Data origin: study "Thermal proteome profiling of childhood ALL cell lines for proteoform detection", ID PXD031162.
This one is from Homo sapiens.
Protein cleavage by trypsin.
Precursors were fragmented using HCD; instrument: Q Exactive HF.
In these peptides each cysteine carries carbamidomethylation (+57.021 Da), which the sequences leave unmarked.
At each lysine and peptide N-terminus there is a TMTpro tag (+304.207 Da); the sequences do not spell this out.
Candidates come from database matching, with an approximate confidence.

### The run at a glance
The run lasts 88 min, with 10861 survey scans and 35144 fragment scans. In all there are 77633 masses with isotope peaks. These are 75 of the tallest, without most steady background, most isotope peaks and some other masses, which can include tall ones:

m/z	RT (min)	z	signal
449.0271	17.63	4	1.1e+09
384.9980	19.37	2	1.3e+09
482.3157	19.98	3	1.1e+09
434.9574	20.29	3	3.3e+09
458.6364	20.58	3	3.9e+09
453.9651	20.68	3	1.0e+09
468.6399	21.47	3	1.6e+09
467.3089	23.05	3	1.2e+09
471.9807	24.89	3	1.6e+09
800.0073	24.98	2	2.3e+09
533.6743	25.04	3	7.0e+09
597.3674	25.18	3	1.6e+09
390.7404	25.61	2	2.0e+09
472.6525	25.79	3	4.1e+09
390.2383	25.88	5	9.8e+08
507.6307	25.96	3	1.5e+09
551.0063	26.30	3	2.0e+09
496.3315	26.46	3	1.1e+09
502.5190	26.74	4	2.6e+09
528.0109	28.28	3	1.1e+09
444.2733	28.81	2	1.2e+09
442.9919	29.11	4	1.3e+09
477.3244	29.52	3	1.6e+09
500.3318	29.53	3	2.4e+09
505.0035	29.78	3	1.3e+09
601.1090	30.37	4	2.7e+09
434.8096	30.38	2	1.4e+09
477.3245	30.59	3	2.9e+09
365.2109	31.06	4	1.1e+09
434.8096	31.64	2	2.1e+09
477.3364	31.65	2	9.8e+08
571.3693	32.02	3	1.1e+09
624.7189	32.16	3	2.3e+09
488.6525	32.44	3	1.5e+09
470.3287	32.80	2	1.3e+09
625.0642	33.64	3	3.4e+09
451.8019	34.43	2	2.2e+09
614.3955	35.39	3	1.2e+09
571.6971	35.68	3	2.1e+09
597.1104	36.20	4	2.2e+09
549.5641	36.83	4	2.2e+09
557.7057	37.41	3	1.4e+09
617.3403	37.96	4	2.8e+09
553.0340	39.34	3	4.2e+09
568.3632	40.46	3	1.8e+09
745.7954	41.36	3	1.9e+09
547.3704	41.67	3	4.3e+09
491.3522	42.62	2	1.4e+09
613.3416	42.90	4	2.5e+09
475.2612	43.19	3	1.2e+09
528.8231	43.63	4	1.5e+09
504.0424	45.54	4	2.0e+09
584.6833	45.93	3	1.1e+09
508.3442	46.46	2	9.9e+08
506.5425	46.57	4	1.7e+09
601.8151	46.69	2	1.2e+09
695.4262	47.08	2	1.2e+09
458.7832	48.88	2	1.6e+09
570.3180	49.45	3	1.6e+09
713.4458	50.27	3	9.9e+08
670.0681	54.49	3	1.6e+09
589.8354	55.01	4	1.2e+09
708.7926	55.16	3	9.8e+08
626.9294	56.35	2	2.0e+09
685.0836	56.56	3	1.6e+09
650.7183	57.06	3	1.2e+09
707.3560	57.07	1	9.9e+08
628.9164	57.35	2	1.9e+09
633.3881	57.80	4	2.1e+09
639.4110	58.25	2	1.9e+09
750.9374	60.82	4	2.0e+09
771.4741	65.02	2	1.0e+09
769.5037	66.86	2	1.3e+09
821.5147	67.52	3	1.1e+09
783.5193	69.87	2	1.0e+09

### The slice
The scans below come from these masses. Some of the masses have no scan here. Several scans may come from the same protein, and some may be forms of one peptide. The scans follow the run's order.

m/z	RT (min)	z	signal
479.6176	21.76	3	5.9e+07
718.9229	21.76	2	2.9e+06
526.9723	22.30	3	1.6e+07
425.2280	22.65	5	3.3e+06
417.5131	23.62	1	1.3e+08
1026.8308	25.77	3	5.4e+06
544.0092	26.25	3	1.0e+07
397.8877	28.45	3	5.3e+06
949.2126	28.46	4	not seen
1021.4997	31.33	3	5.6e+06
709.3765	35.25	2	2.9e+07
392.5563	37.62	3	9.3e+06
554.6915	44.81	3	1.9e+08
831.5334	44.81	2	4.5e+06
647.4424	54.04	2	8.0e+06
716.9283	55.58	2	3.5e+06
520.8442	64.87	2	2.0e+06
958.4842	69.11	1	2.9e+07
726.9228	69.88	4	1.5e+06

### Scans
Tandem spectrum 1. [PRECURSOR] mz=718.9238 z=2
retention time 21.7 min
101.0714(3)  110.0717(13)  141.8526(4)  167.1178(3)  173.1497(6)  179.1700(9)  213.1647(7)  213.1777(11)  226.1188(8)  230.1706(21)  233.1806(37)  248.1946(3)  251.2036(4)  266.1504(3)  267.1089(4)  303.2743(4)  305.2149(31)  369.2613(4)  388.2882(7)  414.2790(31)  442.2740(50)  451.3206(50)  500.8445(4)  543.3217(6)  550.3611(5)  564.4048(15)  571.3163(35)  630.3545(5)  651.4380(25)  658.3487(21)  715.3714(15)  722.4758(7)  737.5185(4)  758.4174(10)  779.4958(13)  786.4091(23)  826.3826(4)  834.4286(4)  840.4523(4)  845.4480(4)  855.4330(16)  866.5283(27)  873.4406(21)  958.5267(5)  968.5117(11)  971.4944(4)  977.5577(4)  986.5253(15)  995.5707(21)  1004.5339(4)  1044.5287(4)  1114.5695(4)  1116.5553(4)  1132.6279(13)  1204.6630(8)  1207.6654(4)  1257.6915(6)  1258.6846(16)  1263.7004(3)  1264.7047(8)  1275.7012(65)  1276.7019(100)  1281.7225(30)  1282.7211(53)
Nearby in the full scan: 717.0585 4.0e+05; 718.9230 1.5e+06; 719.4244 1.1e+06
Marked peaks:
mz,ion
110.0717,H immonium
305.2149,cleaved tag
414.2790,a1
442.2740,b1
451.3206,y1
543.3217,a2
564.4048,y2
571.3163,b2
630.3545,a3
651.4380,y3
658.3487,b3
715.3714,b4
722.4758,y4
758.4174,a5
779.4958,y5
786.4091,b5
845.4480,a6
855.4330,b6-H2O
866.5283,y6
873.4406,b6
958.5267,a7
968.5117,b7-H2O
977.5577,y7-H2O
986.5253,b7
995.5707,y7
Matches:
  HESGASIK, confident, 99%
Protein: Heterogeneous nuclear ribonucleoprotein K (HNRNPK, P61978)

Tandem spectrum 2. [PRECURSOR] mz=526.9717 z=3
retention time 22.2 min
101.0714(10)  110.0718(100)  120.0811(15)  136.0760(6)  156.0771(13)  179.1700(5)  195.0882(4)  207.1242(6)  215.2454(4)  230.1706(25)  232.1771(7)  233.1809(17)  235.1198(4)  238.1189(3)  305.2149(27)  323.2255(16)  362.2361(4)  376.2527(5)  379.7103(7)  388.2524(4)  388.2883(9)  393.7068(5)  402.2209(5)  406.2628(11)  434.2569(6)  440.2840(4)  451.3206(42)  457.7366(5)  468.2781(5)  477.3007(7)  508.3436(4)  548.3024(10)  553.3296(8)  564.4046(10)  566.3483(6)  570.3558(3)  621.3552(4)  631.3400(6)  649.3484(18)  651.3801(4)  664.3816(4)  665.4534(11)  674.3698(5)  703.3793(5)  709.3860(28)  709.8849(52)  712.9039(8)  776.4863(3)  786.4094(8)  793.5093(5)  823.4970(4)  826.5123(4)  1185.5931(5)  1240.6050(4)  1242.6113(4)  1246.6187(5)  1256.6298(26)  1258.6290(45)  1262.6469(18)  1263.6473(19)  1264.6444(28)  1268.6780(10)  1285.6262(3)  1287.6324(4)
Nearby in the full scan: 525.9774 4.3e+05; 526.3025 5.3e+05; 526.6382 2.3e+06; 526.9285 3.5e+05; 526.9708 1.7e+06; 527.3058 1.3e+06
Marked peaks:
mz,ion
101.0714,Q immonium
110.0718,H immonium
305.2149,cleaved tag
388.2524,y4-H2O++
393.7068,b4++
406.2628,a1
434.2569,b1
451.3206,y1
457.7366,b5++
548.3024,b2
564.4046,y2
621.3552,a3
631.3400,b3-H2O
649.3484,b3
665.4534,y3
776.4863,y4-NH3
786.4094,b4
793.5093,y4
Matches:
  ENTHQTLK, fairly confident, 90%
Protein: MICOS complex subunit MIC19 (CHCHD3, Q9NX63)

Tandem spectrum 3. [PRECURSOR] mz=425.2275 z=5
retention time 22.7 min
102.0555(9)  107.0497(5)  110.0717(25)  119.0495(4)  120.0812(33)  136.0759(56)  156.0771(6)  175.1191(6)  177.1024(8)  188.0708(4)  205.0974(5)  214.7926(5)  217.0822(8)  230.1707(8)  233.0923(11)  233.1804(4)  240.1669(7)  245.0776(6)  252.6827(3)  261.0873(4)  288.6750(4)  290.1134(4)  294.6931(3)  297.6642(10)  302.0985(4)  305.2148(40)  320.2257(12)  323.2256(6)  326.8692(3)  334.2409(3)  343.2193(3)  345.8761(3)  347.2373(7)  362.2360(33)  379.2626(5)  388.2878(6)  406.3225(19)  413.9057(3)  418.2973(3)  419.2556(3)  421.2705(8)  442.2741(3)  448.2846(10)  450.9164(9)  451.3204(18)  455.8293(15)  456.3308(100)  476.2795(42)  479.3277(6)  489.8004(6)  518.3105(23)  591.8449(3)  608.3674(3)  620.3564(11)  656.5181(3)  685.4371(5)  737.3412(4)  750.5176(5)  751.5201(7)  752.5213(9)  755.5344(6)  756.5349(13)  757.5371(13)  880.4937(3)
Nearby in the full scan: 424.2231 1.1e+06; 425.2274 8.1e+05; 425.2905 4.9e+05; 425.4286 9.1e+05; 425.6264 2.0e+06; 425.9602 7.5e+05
Marked peaks:
mz,ion
102.0555,E immonium
110.0717,H immonium
120.0812,F immonium
136.0759,Y immonium
177.1024,internal GF-CO
205.0974,internal GF
217.0822,internal DE-CO
245.0776,internal DE
294.6931,y2++
302.0985,internal DEG
305.2148,cleaved tag
326.8692,y5+++
334.2409,a1
343.2193,y3++
345.8761,y6+++
362.2360,b1
413.9057,y8+++
421.2705,y4++
448.2846,a2
451.3204,y1
476.2795,b2
489.8004,y5++
518.3105,y6++
591.8449,y7++
620.3564,y8++
685.4371,y3
737.3412,b4-NH3
Matches:
  GNYDEGFGHRPHK, confident, 99%
Protein: LIM domain and actin-binding protein 1 (LIMA1, Q9UHB6)

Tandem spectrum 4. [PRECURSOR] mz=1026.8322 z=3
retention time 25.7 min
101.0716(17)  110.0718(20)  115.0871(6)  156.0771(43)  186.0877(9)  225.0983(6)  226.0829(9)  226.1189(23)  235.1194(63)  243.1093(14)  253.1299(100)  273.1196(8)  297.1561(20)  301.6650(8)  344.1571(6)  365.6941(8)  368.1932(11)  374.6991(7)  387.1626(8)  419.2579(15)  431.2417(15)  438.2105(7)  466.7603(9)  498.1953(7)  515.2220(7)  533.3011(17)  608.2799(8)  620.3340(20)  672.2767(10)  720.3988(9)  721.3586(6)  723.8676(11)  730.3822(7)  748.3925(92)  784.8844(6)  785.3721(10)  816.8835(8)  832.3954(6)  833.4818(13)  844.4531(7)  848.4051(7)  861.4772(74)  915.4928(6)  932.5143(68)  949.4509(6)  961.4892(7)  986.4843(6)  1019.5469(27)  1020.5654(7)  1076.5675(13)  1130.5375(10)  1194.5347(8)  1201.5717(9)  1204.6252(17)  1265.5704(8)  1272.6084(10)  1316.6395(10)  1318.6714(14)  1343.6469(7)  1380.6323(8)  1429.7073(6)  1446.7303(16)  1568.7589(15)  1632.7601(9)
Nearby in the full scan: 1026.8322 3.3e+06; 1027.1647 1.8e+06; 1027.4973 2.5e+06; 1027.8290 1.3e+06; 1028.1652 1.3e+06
Marked peaks:
mz,ion
101.0716,Q immonium
110.0718,H immonium
156.0771,y1
186.0877,internal GQ
225.0983,internal SH
226.1189,internal QP
235.1194,y2-H2O
243.1093,internal QN
253.1299,y2
273.1196,internal SGQ
297.1561,internal PQA
344.1571,internal ASGQ
368.1932,internal PQAA
387.1626,internal SGQN
419.2579,b1
438.2105,y4
533.3011,b2
608.2799,y6-CH4SO
620.3340,b3
672.2767,y6
720.3988,a4
730.3822,b4-H2O
748.3925,b4
784.8844,y16-CH4SO++
816.8835,y16++
833.4818,a5
844.4531,b5-NH3
861.4772,b5
915.4928,b6-NH3
932.5143,b6
986.4843,y9-CH4SO
1019.5469,b7
1076.5675,b8
1130.5375,y11-CH4SO
1194.5347,y11
1201.5717,y12-CH4SO
1204.6252,b9
1265.5704,y12
1272.6084,y13-CH4SO
1318.6714,b10
1343.6469,y14-CH4SO
1429.7073,b11-NH3
1446.7303,b11
1568.7589,y16-CH4SO
1632.7601,y16
Matches:
  NNSQIASGQNQPQAAAGSHQLSM(+15.99)GQPH, confident, 99%
Protein: Rho GTPase-activating protein 17 (ARHGAP17, Q68EM7)

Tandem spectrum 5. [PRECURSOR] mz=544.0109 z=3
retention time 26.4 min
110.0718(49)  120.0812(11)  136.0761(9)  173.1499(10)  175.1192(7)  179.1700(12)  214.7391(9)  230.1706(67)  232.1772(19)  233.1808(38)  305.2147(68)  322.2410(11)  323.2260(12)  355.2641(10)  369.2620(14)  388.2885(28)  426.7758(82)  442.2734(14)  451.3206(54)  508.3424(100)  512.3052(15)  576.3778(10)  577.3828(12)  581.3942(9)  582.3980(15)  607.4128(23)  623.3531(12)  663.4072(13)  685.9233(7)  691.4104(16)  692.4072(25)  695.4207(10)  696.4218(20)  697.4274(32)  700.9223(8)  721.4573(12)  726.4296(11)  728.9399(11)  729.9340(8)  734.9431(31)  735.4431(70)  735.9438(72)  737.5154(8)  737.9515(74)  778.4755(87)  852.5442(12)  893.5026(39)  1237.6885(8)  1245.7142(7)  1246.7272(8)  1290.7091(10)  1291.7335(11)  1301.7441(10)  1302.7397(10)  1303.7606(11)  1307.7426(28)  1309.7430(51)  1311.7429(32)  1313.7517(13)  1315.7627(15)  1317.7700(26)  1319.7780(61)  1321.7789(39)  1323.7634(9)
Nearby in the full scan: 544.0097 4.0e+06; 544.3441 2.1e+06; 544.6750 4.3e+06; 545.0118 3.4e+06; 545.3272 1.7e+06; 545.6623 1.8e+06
Marked peaks:
mz,ion
305.2147,cleaved tag
369.2620,b1++
426.7758,b2++
451.3206,y1
508.3424,y2
512.3052,b4++
607.4128,y3
721.4573,y4
737.5154,b1
778.4755,y5
852.5442,b2
893.5026,y6
Matches:
  KN(+0.98)GNVGK, confident, 99%
Protein: LIM domain and actin-binding protein 1 (LIMA1, Q9UHB6)

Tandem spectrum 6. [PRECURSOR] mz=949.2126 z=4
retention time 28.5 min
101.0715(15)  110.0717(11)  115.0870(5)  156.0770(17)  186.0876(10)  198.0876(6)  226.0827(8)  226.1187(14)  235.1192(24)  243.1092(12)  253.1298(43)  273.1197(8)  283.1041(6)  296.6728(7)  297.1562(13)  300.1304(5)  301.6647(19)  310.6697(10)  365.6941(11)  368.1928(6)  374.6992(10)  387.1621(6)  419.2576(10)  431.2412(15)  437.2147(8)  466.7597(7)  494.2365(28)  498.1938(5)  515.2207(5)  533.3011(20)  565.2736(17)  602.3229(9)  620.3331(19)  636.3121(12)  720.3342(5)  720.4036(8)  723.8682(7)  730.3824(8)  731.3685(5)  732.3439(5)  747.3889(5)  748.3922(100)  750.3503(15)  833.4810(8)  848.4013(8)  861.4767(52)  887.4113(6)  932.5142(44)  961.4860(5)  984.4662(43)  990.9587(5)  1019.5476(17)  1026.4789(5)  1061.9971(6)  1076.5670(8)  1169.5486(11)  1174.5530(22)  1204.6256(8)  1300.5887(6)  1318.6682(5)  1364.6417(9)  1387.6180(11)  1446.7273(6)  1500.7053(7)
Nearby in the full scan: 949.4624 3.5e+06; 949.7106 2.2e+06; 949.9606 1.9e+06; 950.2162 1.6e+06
Relative to scan 4, this peptide measures about 715.35 Da heavier. Shared peaks include that scan's b6, b7, b8, b9, b10, b11, y1 and y2. Moved by the same mass, divided by the ion's charge: that scan's y6 to 1387.6180 (y14 here), y16++ to 1174.5530 (y24++ here).
Marked peaks:
mz,ion
101.0715,Q immonium
110.0717,H immonium
156.0770,y1
186.0876,internal GQ
226.1187,internal QP
235.1192,y2-H2O
243.1092,internal QN
253.1298,y2
273.1197,internal SGQ
297.1562,internal PQA
300.1304,internal GQN
368.1928,internal PQAA
387.1621,internal SGQN
419.2576,b1
437.2147,y4
494.2365,y5
533.3011,b2
565.2736,y6
602.3229,b3-H2O
620.3331,b3
636.3121,y7
730.3824,b4-H2O
731.3685,b4-NH3
732.3439,y8-H2O
748.3922,b4
750.3503,y8
833.4810,a5
861.4767,b5
887.4113,y9
932.5142,b6
984.4662,y10
990.9587,y20++
1019.5476,b7
1026.4789,y21++
1061.9971,y22++
1076.5670,b8
1169.5486,y12
1174.5530,y24++
1204.6256,b9
1300.5887,y13
1318.6682,b10
1387.6180,y14
1446.7273,b11
1500.7053,y15
Matches:
  NNSQIASGQNQPQAAAGSHQLSMGQPHNAAGPSPH, confident, 99%
Protein: Rho GTPase-activating protein 17 (ARHGAP17, Q68EM7)

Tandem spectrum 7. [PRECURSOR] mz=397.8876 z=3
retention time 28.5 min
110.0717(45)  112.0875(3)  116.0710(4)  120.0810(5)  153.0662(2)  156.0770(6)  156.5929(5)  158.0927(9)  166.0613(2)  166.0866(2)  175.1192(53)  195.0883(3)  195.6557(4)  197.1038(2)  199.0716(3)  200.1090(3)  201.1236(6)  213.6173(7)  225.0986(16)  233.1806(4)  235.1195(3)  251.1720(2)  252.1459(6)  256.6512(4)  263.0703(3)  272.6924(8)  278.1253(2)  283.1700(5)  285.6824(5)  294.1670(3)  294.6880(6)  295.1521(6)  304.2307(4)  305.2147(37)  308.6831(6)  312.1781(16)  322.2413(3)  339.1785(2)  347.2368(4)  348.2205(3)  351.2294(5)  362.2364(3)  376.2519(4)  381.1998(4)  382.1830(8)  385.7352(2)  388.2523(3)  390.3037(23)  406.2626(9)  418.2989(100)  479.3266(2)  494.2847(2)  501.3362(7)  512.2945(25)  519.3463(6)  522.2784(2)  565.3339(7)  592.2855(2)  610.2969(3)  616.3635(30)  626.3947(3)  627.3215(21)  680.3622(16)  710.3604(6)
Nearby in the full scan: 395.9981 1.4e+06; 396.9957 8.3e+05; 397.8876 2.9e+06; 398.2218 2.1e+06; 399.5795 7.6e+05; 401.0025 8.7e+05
Marked peaks:
mz,ion
110.0717,H immonium
112.0875,R-NH3 immonium
156.5929,y2++
158.0927,y1-NH3
175.1192,y1
197.1038,internal SH-CO
200.1090,y3++
201.1236,internal LS
225.0986,internal SH
256.6512,y4++
263.0703,internal M(+15.99)D
294.1670,y2-H2O
295.1521,y2-NH3
305.2147,cleaved tag
312.1781,y2
381.1998,y3-H2O
382.1830,y3-NH3
390.3037,a1
418.2989,b1
494.2847,y4-H2O
501.3362,b2-CH4SO
512.2945,y4
565.3339,b2
610.2969,y5-NH3
616.3635,b3-CH4SO
627.3215,y5
680.3622,b3
710.3604,y6-CH4SO
Matches:
  LM(+15.99)DLSHR, confident, 99%
Protein: Nucleoporin p54 (NUP54, Q7Z3B4)

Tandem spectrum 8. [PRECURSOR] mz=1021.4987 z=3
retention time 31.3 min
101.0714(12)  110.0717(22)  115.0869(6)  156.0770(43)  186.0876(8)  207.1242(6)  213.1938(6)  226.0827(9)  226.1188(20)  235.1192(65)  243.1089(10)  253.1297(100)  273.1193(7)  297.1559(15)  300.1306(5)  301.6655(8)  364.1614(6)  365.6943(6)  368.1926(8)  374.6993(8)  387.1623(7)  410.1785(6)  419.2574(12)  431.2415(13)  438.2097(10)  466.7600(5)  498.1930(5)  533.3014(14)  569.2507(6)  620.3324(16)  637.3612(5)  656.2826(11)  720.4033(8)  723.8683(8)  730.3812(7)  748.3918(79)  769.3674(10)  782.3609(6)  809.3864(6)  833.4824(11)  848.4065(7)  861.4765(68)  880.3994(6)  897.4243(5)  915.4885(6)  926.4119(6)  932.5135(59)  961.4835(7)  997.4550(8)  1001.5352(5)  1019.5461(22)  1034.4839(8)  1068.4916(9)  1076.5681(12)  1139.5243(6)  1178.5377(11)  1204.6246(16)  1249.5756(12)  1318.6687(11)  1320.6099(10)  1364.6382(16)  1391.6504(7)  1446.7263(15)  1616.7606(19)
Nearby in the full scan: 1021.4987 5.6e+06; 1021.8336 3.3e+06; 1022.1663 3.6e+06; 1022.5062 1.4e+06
Relative to scan 4, the neutral mass is about 16.00 Da lighter. Recurring here: that scan's b7, b8, b9, b10, b11, y1, y2 and y4. Shifted by that mass: scan 4's y6 to 656.2826, y11 to 1178.5377, y12 to 1249.5756, y16 to 1616.7606.
Marked peaks:
mz,ion
101.0714,Q immonium
110.0717,H immonium
156.0770,y1
186.0876,internal GQ
226.1188,internal QP
235.1192,y2-H2O
243.1089,internal QN
253.1297,y2
273.1193,internal SGQ
297.1559,internal PQA
300.1306,internal GQN
364.1614,y3-NH3
368.1926,internal PQAA
387.1623,internal SGQN
410.1785,internal GSHQ
419.2574,b1
438.2097,y4
533.3014,b2
569.2507,y5
620.3324,b3
656.2826,y6
730.3812,b4-H2O
748.3918,b4
769.3674,y7
833.4824,a5
861.4765,b5
880.3994,y8-NH3
897.4243,y8
915.4885,b6-NH3
932.5135,b6
1001.5352,b7-H2O
1019.5461,b7
1034.4839,y9
1076.5681,b8
1178.5377,y11
1204.6246,b9
1249.5756,y12
1318.6687,b10
1320.6099,y13
1391.6504,y14
1446.7263,b11
1616.7606,y16
Matches:
  NNSQIASGQNQPQAAAGSHQLSMGQPH, confident, 99%
Protein: Rho GTPase-activating protein 17 (ARHGAP17, Q68EM7)

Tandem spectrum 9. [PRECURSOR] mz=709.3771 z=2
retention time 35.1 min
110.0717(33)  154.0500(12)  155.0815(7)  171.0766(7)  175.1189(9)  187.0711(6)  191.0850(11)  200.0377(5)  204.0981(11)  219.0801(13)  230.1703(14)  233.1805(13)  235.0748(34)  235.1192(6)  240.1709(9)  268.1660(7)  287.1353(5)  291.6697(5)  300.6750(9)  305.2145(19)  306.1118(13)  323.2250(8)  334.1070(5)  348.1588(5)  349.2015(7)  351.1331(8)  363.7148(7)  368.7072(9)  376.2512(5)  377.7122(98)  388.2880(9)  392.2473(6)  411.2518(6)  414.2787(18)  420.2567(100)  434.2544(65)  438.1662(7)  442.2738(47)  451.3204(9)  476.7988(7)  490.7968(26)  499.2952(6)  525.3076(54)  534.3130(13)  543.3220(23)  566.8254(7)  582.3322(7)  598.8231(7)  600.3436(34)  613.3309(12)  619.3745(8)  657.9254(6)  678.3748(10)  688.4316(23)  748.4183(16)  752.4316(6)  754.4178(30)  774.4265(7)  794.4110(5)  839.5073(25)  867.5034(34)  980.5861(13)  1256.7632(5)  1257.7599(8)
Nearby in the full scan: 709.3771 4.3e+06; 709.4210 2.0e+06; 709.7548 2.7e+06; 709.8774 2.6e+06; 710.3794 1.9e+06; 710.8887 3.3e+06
Marked peaks: no ion series assigned
Matches: none found

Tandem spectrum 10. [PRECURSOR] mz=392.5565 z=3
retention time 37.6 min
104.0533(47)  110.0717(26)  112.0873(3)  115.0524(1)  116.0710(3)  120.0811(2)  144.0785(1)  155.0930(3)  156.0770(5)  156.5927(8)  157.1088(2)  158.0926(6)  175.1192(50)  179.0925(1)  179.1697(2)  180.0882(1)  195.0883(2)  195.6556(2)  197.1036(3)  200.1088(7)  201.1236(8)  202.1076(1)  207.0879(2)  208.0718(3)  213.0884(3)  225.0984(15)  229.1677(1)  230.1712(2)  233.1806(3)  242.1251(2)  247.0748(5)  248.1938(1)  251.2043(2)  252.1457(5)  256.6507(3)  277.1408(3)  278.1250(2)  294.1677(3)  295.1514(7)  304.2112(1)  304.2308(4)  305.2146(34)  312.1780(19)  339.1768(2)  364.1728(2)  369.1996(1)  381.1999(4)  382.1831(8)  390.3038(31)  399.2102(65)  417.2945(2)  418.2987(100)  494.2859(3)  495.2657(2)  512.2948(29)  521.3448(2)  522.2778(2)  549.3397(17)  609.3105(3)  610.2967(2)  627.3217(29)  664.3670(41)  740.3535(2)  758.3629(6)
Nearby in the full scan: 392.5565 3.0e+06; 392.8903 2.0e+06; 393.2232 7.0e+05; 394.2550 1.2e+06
Compared with scan 7, this peptide measures about 15.99 Da lighter. The peaks in common include scan 7's b1, y1, y2, y2++, y3++, y4, y4++ and y5. Shifted by that mass: scan 7's b2 to 549.3397, b3 to 664.3670.
Marked peaks:
mz,ion
104.0533,M immonium
110.0717,H immonium
112.0873,R-NH3 immonium
156.5927,y2++
157.1088,y1-H2O
158.0926,y1-NH3
175.1192,y1
197.1036,internal SH-CO
200.1088,y3++
201.1236,internal LS
207.0879,internal SH-H2O
225.0984,internal SH
247.0748,internal MD
256.6507,y4++
294.1677,y2-H2O
295.1514,y2-NH3
305.2146,cleaved tag
312.1780,y2
381.1999,y3-H2O
382.1831,y3-NH3
390.3038,a1
399.2102,y3
418.2987,b1
494.2859,y4-H2O
495.2657,y4-NH3
512.2948,y4
521.3448,a2
549.3397,b2
609.3105,y5-H2O
610.2967,y5-NH3
627.3217,y5
664.3670,b3
740.3535,y6-H2O
758.3629,y6
Matches:
  LMDLSHR, confident, 99%
Protein: Nucleoporin p54 (NUP54, Q7Z3B4)

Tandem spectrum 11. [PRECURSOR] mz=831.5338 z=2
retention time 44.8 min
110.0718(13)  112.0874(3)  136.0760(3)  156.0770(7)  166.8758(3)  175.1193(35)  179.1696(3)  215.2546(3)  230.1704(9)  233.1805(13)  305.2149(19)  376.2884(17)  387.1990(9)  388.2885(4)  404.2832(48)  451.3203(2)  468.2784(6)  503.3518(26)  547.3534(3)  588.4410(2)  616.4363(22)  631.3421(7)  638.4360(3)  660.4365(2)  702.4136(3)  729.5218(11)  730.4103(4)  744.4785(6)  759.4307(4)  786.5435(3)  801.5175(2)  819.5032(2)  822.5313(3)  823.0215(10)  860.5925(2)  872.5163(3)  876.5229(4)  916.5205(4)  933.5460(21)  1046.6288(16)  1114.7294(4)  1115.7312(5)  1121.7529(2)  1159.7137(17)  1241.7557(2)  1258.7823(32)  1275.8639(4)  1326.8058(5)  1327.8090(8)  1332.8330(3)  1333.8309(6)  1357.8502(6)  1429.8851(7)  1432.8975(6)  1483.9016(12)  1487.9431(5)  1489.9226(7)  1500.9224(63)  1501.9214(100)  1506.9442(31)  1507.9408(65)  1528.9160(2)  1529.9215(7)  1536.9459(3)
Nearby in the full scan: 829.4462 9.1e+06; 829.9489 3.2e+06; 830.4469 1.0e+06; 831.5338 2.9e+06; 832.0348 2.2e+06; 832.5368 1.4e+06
Marked peaks:
mz,ion
112.0874,R-NH3 immonium
175.1193,y1
305.2149,cleaved tag
376.2884,a1
387.1990,y3
404.2832,b1
503.3518,b2
547.3534,internal GGK
588.4410,a3
616.4363,b3
638.4360,b7++
660.4365,internal IGGK
702.4136,internal GKPD
729.5218,b4
744.4785,b9++
786.5435,b5
819.5032,y4
822.5313,parent-H2O++
823.0215,parent-NH3++
876.5229,y5
916.5205,y6-NH3
933.5460,y6
1046.6288,y7
1159.7137,y8
1241.7557,y9-NH3
1258.7823,y9
1275.8639,b7
1487.9431,b9
Matches:
  VVLIGGKPDR, confident, 99%
Protein: Heterogeneous nuclear ribonucleoprotein K (HNRNPK, P61978)

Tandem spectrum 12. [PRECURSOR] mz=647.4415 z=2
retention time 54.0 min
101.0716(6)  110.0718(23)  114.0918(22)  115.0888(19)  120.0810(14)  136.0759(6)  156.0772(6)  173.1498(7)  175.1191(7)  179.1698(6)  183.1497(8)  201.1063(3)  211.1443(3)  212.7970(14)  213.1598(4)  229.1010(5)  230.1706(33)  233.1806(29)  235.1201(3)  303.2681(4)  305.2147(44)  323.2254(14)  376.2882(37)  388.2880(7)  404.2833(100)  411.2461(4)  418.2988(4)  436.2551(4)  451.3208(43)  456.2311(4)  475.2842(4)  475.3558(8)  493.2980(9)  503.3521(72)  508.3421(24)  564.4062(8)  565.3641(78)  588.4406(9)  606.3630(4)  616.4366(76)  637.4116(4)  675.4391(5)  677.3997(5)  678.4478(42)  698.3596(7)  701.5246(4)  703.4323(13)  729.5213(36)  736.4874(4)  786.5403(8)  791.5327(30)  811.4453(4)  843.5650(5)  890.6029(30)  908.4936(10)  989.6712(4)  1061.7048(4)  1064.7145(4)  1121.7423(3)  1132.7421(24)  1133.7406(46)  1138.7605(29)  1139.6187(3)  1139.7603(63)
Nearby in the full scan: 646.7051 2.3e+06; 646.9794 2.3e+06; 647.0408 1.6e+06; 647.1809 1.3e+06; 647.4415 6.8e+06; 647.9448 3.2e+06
Relative to scan 11, this peptide measures about 368.18 Da lighter. Shared peaks include that scan's b1, b2, b3, b4 and b5. Shifted by that mass: scan 11's y4 to 451.3208 (y1 here), y5 to 508.3421 (y2 here), y6 to 565.3641 (y3 here), y7 to 678.4478 (y4 here), y8 to 791.5327 (y5 here).
Marked peaks:
mz,ion
213.1598,internal VL
305.2147,cleaved tag
376.2882,a1
404.2833,b1
451.3208,y1
475.3558,a2
503.3521,b2
508.3421,y2
565.3641,y3
588.4406,a3
616.4366,b3
678.4478,y4
701.5246,a4
729.5213,b4
786.5403,b5
791.5327,y5
843.5650,b6
890.6029,y6
Matches:
  VVLIGGK, confident, 99%
Protein: Heterogeneous nuclear ribonucleoprotein K (HNRNPK, P61978)

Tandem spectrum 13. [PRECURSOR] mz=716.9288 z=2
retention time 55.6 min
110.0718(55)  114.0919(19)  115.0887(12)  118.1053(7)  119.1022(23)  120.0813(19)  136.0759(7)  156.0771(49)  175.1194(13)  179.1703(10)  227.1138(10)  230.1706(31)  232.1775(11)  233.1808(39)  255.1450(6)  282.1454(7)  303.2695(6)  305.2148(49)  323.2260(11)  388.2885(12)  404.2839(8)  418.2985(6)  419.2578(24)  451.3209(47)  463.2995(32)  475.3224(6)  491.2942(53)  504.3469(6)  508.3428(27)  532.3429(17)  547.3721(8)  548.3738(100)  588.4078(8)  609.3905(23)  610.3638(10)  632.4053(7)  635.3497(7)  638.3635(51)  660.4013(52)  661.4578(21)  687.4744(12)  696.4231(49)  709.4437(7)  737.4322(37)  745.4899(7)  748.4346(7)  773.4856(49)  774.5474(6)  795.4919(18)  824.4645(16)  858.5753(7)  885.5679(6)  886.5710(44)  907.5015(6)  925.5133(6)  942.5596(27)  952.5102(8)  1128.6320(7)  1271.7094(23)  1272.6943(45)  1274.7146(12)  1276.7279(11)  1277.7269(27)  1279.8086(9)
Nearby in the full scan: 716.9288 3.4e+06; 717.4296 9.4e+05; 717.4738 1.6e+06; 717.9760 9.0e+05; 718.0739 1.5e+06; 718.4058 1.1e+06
Marked peaks:
mz,ion
120.0813,F immonium
305.2148,cleaved tag
451.3209,y1
463.2995,a1
491.2942,b1
508.3428,y2
609.3905,y3
610.3638,a2
638.3635,b2
696.4231,y4
709.4437,a3
737.4322,b3
795.4919,y5
824.4645,b4
907.5015,b5-H2O
925.5133,b5
942.5596,y6
Matches:
  WFVSTGK, confident, 99%
Protein: Transducin-like enhancer protein 1 (TLE1, Q04724) (or a close relative)

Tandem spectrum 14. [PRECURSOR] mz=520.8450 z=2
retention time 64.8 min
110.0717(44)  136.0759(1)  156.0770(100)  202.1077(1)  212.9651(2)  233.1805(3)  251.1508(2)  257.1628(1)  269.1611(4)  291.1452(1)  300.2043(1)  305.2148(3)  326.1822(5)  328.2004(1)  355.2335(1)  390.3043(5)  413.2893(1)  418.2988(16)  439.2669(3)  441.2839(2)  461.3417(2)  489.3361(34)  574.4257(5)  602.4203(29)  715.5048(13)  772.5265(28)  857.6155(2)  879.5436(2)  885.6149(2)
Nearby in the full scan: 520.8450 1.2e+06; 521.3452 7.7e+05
Marked peaks:
mz,ion
110.0717,H immonium
156.0770,y1
251.1508,y2-H2O
269.1611,y2
305.2148,cleaved tag
326.1822,y3
355.2335,internal AILG
390.3043,a1
418.2988,b1
439.2669,y4
461.3417,a2
489.3361,b2
574.4257,a3
602.4203,b3
715.5048,b4
772.5265,b5
857.6155,a6
885.6149,b6
Matches:
  LAILGIH, confident, 99%
Protein: Alpha-actinin-1 (ACTN1, P12814)

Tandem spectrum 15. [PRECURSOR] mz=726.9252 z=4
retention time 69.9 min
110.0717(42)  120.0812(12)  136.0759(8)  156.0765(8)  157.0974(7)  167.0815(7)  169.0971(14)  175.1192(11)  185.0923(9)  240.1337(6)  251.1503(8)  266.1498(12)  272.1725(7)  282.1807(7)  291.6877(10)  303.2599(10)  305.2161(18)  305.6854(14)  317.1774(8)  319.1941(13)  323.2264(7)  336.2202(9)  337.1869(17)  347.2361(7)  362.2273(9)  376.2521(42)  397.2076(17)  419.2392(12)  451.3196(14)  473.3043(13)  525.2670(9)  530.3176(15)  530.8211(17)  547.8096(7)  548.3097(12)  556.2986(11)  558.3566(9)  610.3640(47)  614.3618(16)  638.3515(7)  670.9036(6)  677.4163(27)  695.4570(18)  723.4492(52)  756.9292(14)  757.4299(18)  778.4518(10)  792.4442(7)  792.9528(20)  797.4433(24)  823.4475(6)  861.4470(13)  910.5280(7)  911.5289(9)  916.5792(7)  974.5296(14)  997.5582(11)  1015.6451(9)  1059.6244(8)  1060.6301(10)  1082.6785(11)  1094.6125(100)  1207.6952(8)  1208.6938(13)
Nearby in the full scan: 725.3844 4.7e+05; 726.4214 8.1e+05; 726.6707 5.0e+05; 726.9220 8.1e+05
Marked peaks:
mz,ion
110.0717,H immonium
120.0812,F immonium
157.0974,internal PS-CO
167.0815,internal PS-H2O
169.0971,internal PA
175.1192,y1
185.0923,internal PS
240.1337,internal PAA
251.1503,internal HL
266.1498,internal PPA
272.1725,y2
282.1807,internal PAL
305.2161,cleaved tag
305.6854,b3++
337.1869,internal PPAA
362.2273,b4++
376.2521,b1
397.2076,internal PALD
419.2392,y3
473.3043,b2
525.2670,internal PALDGA
530.3176,b8++
530.8211,b8++ isotope
547.8096,y10++
548.3097,y10++ isotope
556.2986,y4
610.3640,b3
614.3618,b10++
670.9036,b11++
695.4570,a4
723.4492,b4
756.9292,b13++
757.4299,b13++ isotope
792.4442,b14++
792.9528,b14++ isotope
797.4433,y7
910.5280,y8
911.5289,y8 isotope
997.5582,y9
1059.6244,b8
1060.6301,b8 isotope
1094.6125,y10
1207.6952,y11
1208.6938,y11 isotope
Matches:
  APHLPPAAPALDGALLPSLGALHFPR picked at isotope +1, confident, 99%
Protein: Fibrosin-1-like protein (FBRSL1, Q9HCM7)

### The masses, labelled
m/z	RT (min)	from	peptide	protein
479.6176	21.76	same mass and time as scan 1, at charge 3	HESGASIK	HNRNPK
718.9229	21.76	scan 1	HESGASIK	HNRNPK
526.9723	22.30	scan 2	ENTHQTLK	CHCHD3
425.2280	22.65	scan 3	GNYDEGFGHRPHK	LIMA1
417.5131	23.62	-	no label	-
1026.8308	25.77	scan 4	NNSQIASGQNQPQAAAGSHQLSM(+15.99)GQPH	ARHGAP17
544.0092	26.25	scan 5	KN(+0.98)GNVGK	LIMA1
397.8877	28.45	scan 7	LM(+15.99)DLSHR	NUP54
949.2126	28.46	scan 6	NNSQIASGQNQPQAAAGSHQLSMGQPHNAAGPSPH	ARHGAP17
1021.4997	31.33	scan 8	NNSQIASGQNQPQAAAGSHQLSMGQPH	ARHGAP17
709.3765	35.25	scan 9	no label	-
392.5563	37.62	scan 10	LMDLSHR	NUP54
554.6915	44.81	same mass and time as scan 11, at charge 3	VVLIGGKPDR	HNRNPK
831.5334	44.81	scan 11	VVLIGGKPDR	HNRNPK
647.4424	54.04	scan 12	VVLIGGK	HNRNPK
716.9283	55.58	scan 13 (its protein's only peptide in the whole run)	WFVSTGK	TLE1 (or a close relative) (rests on one peptide)
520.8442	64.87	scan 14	LAILGIH	ACTN1
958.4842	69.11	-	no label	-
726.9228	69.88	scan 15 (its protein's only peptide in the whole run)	APHLPPAAPALDGALLPSLGALHFPR picked at isotope +1	FBRSL1 (rests on one peptide)

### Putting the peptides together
- Scans 1, 11 and 12: 3 peptides of Heterogeneous nuclear ribonucleoprotein K (HNRNPK, P61978). These scans cover residues 192-201 and 415-422 of its 463 residues.
- Scans 3 and 5: 2 peptides of LIM domain and actin-binding protein 1 (LIMA1, Q9UHB6). These scans cover residues 450-462 and 644-650 of its 759 residues.
- Scans 4, 6 and 8: 2 peptides of Rho GTPase-activating protein 17 (ARHGAP17, Q68EM7). These scans cover residues 593-627 of its 881 residues.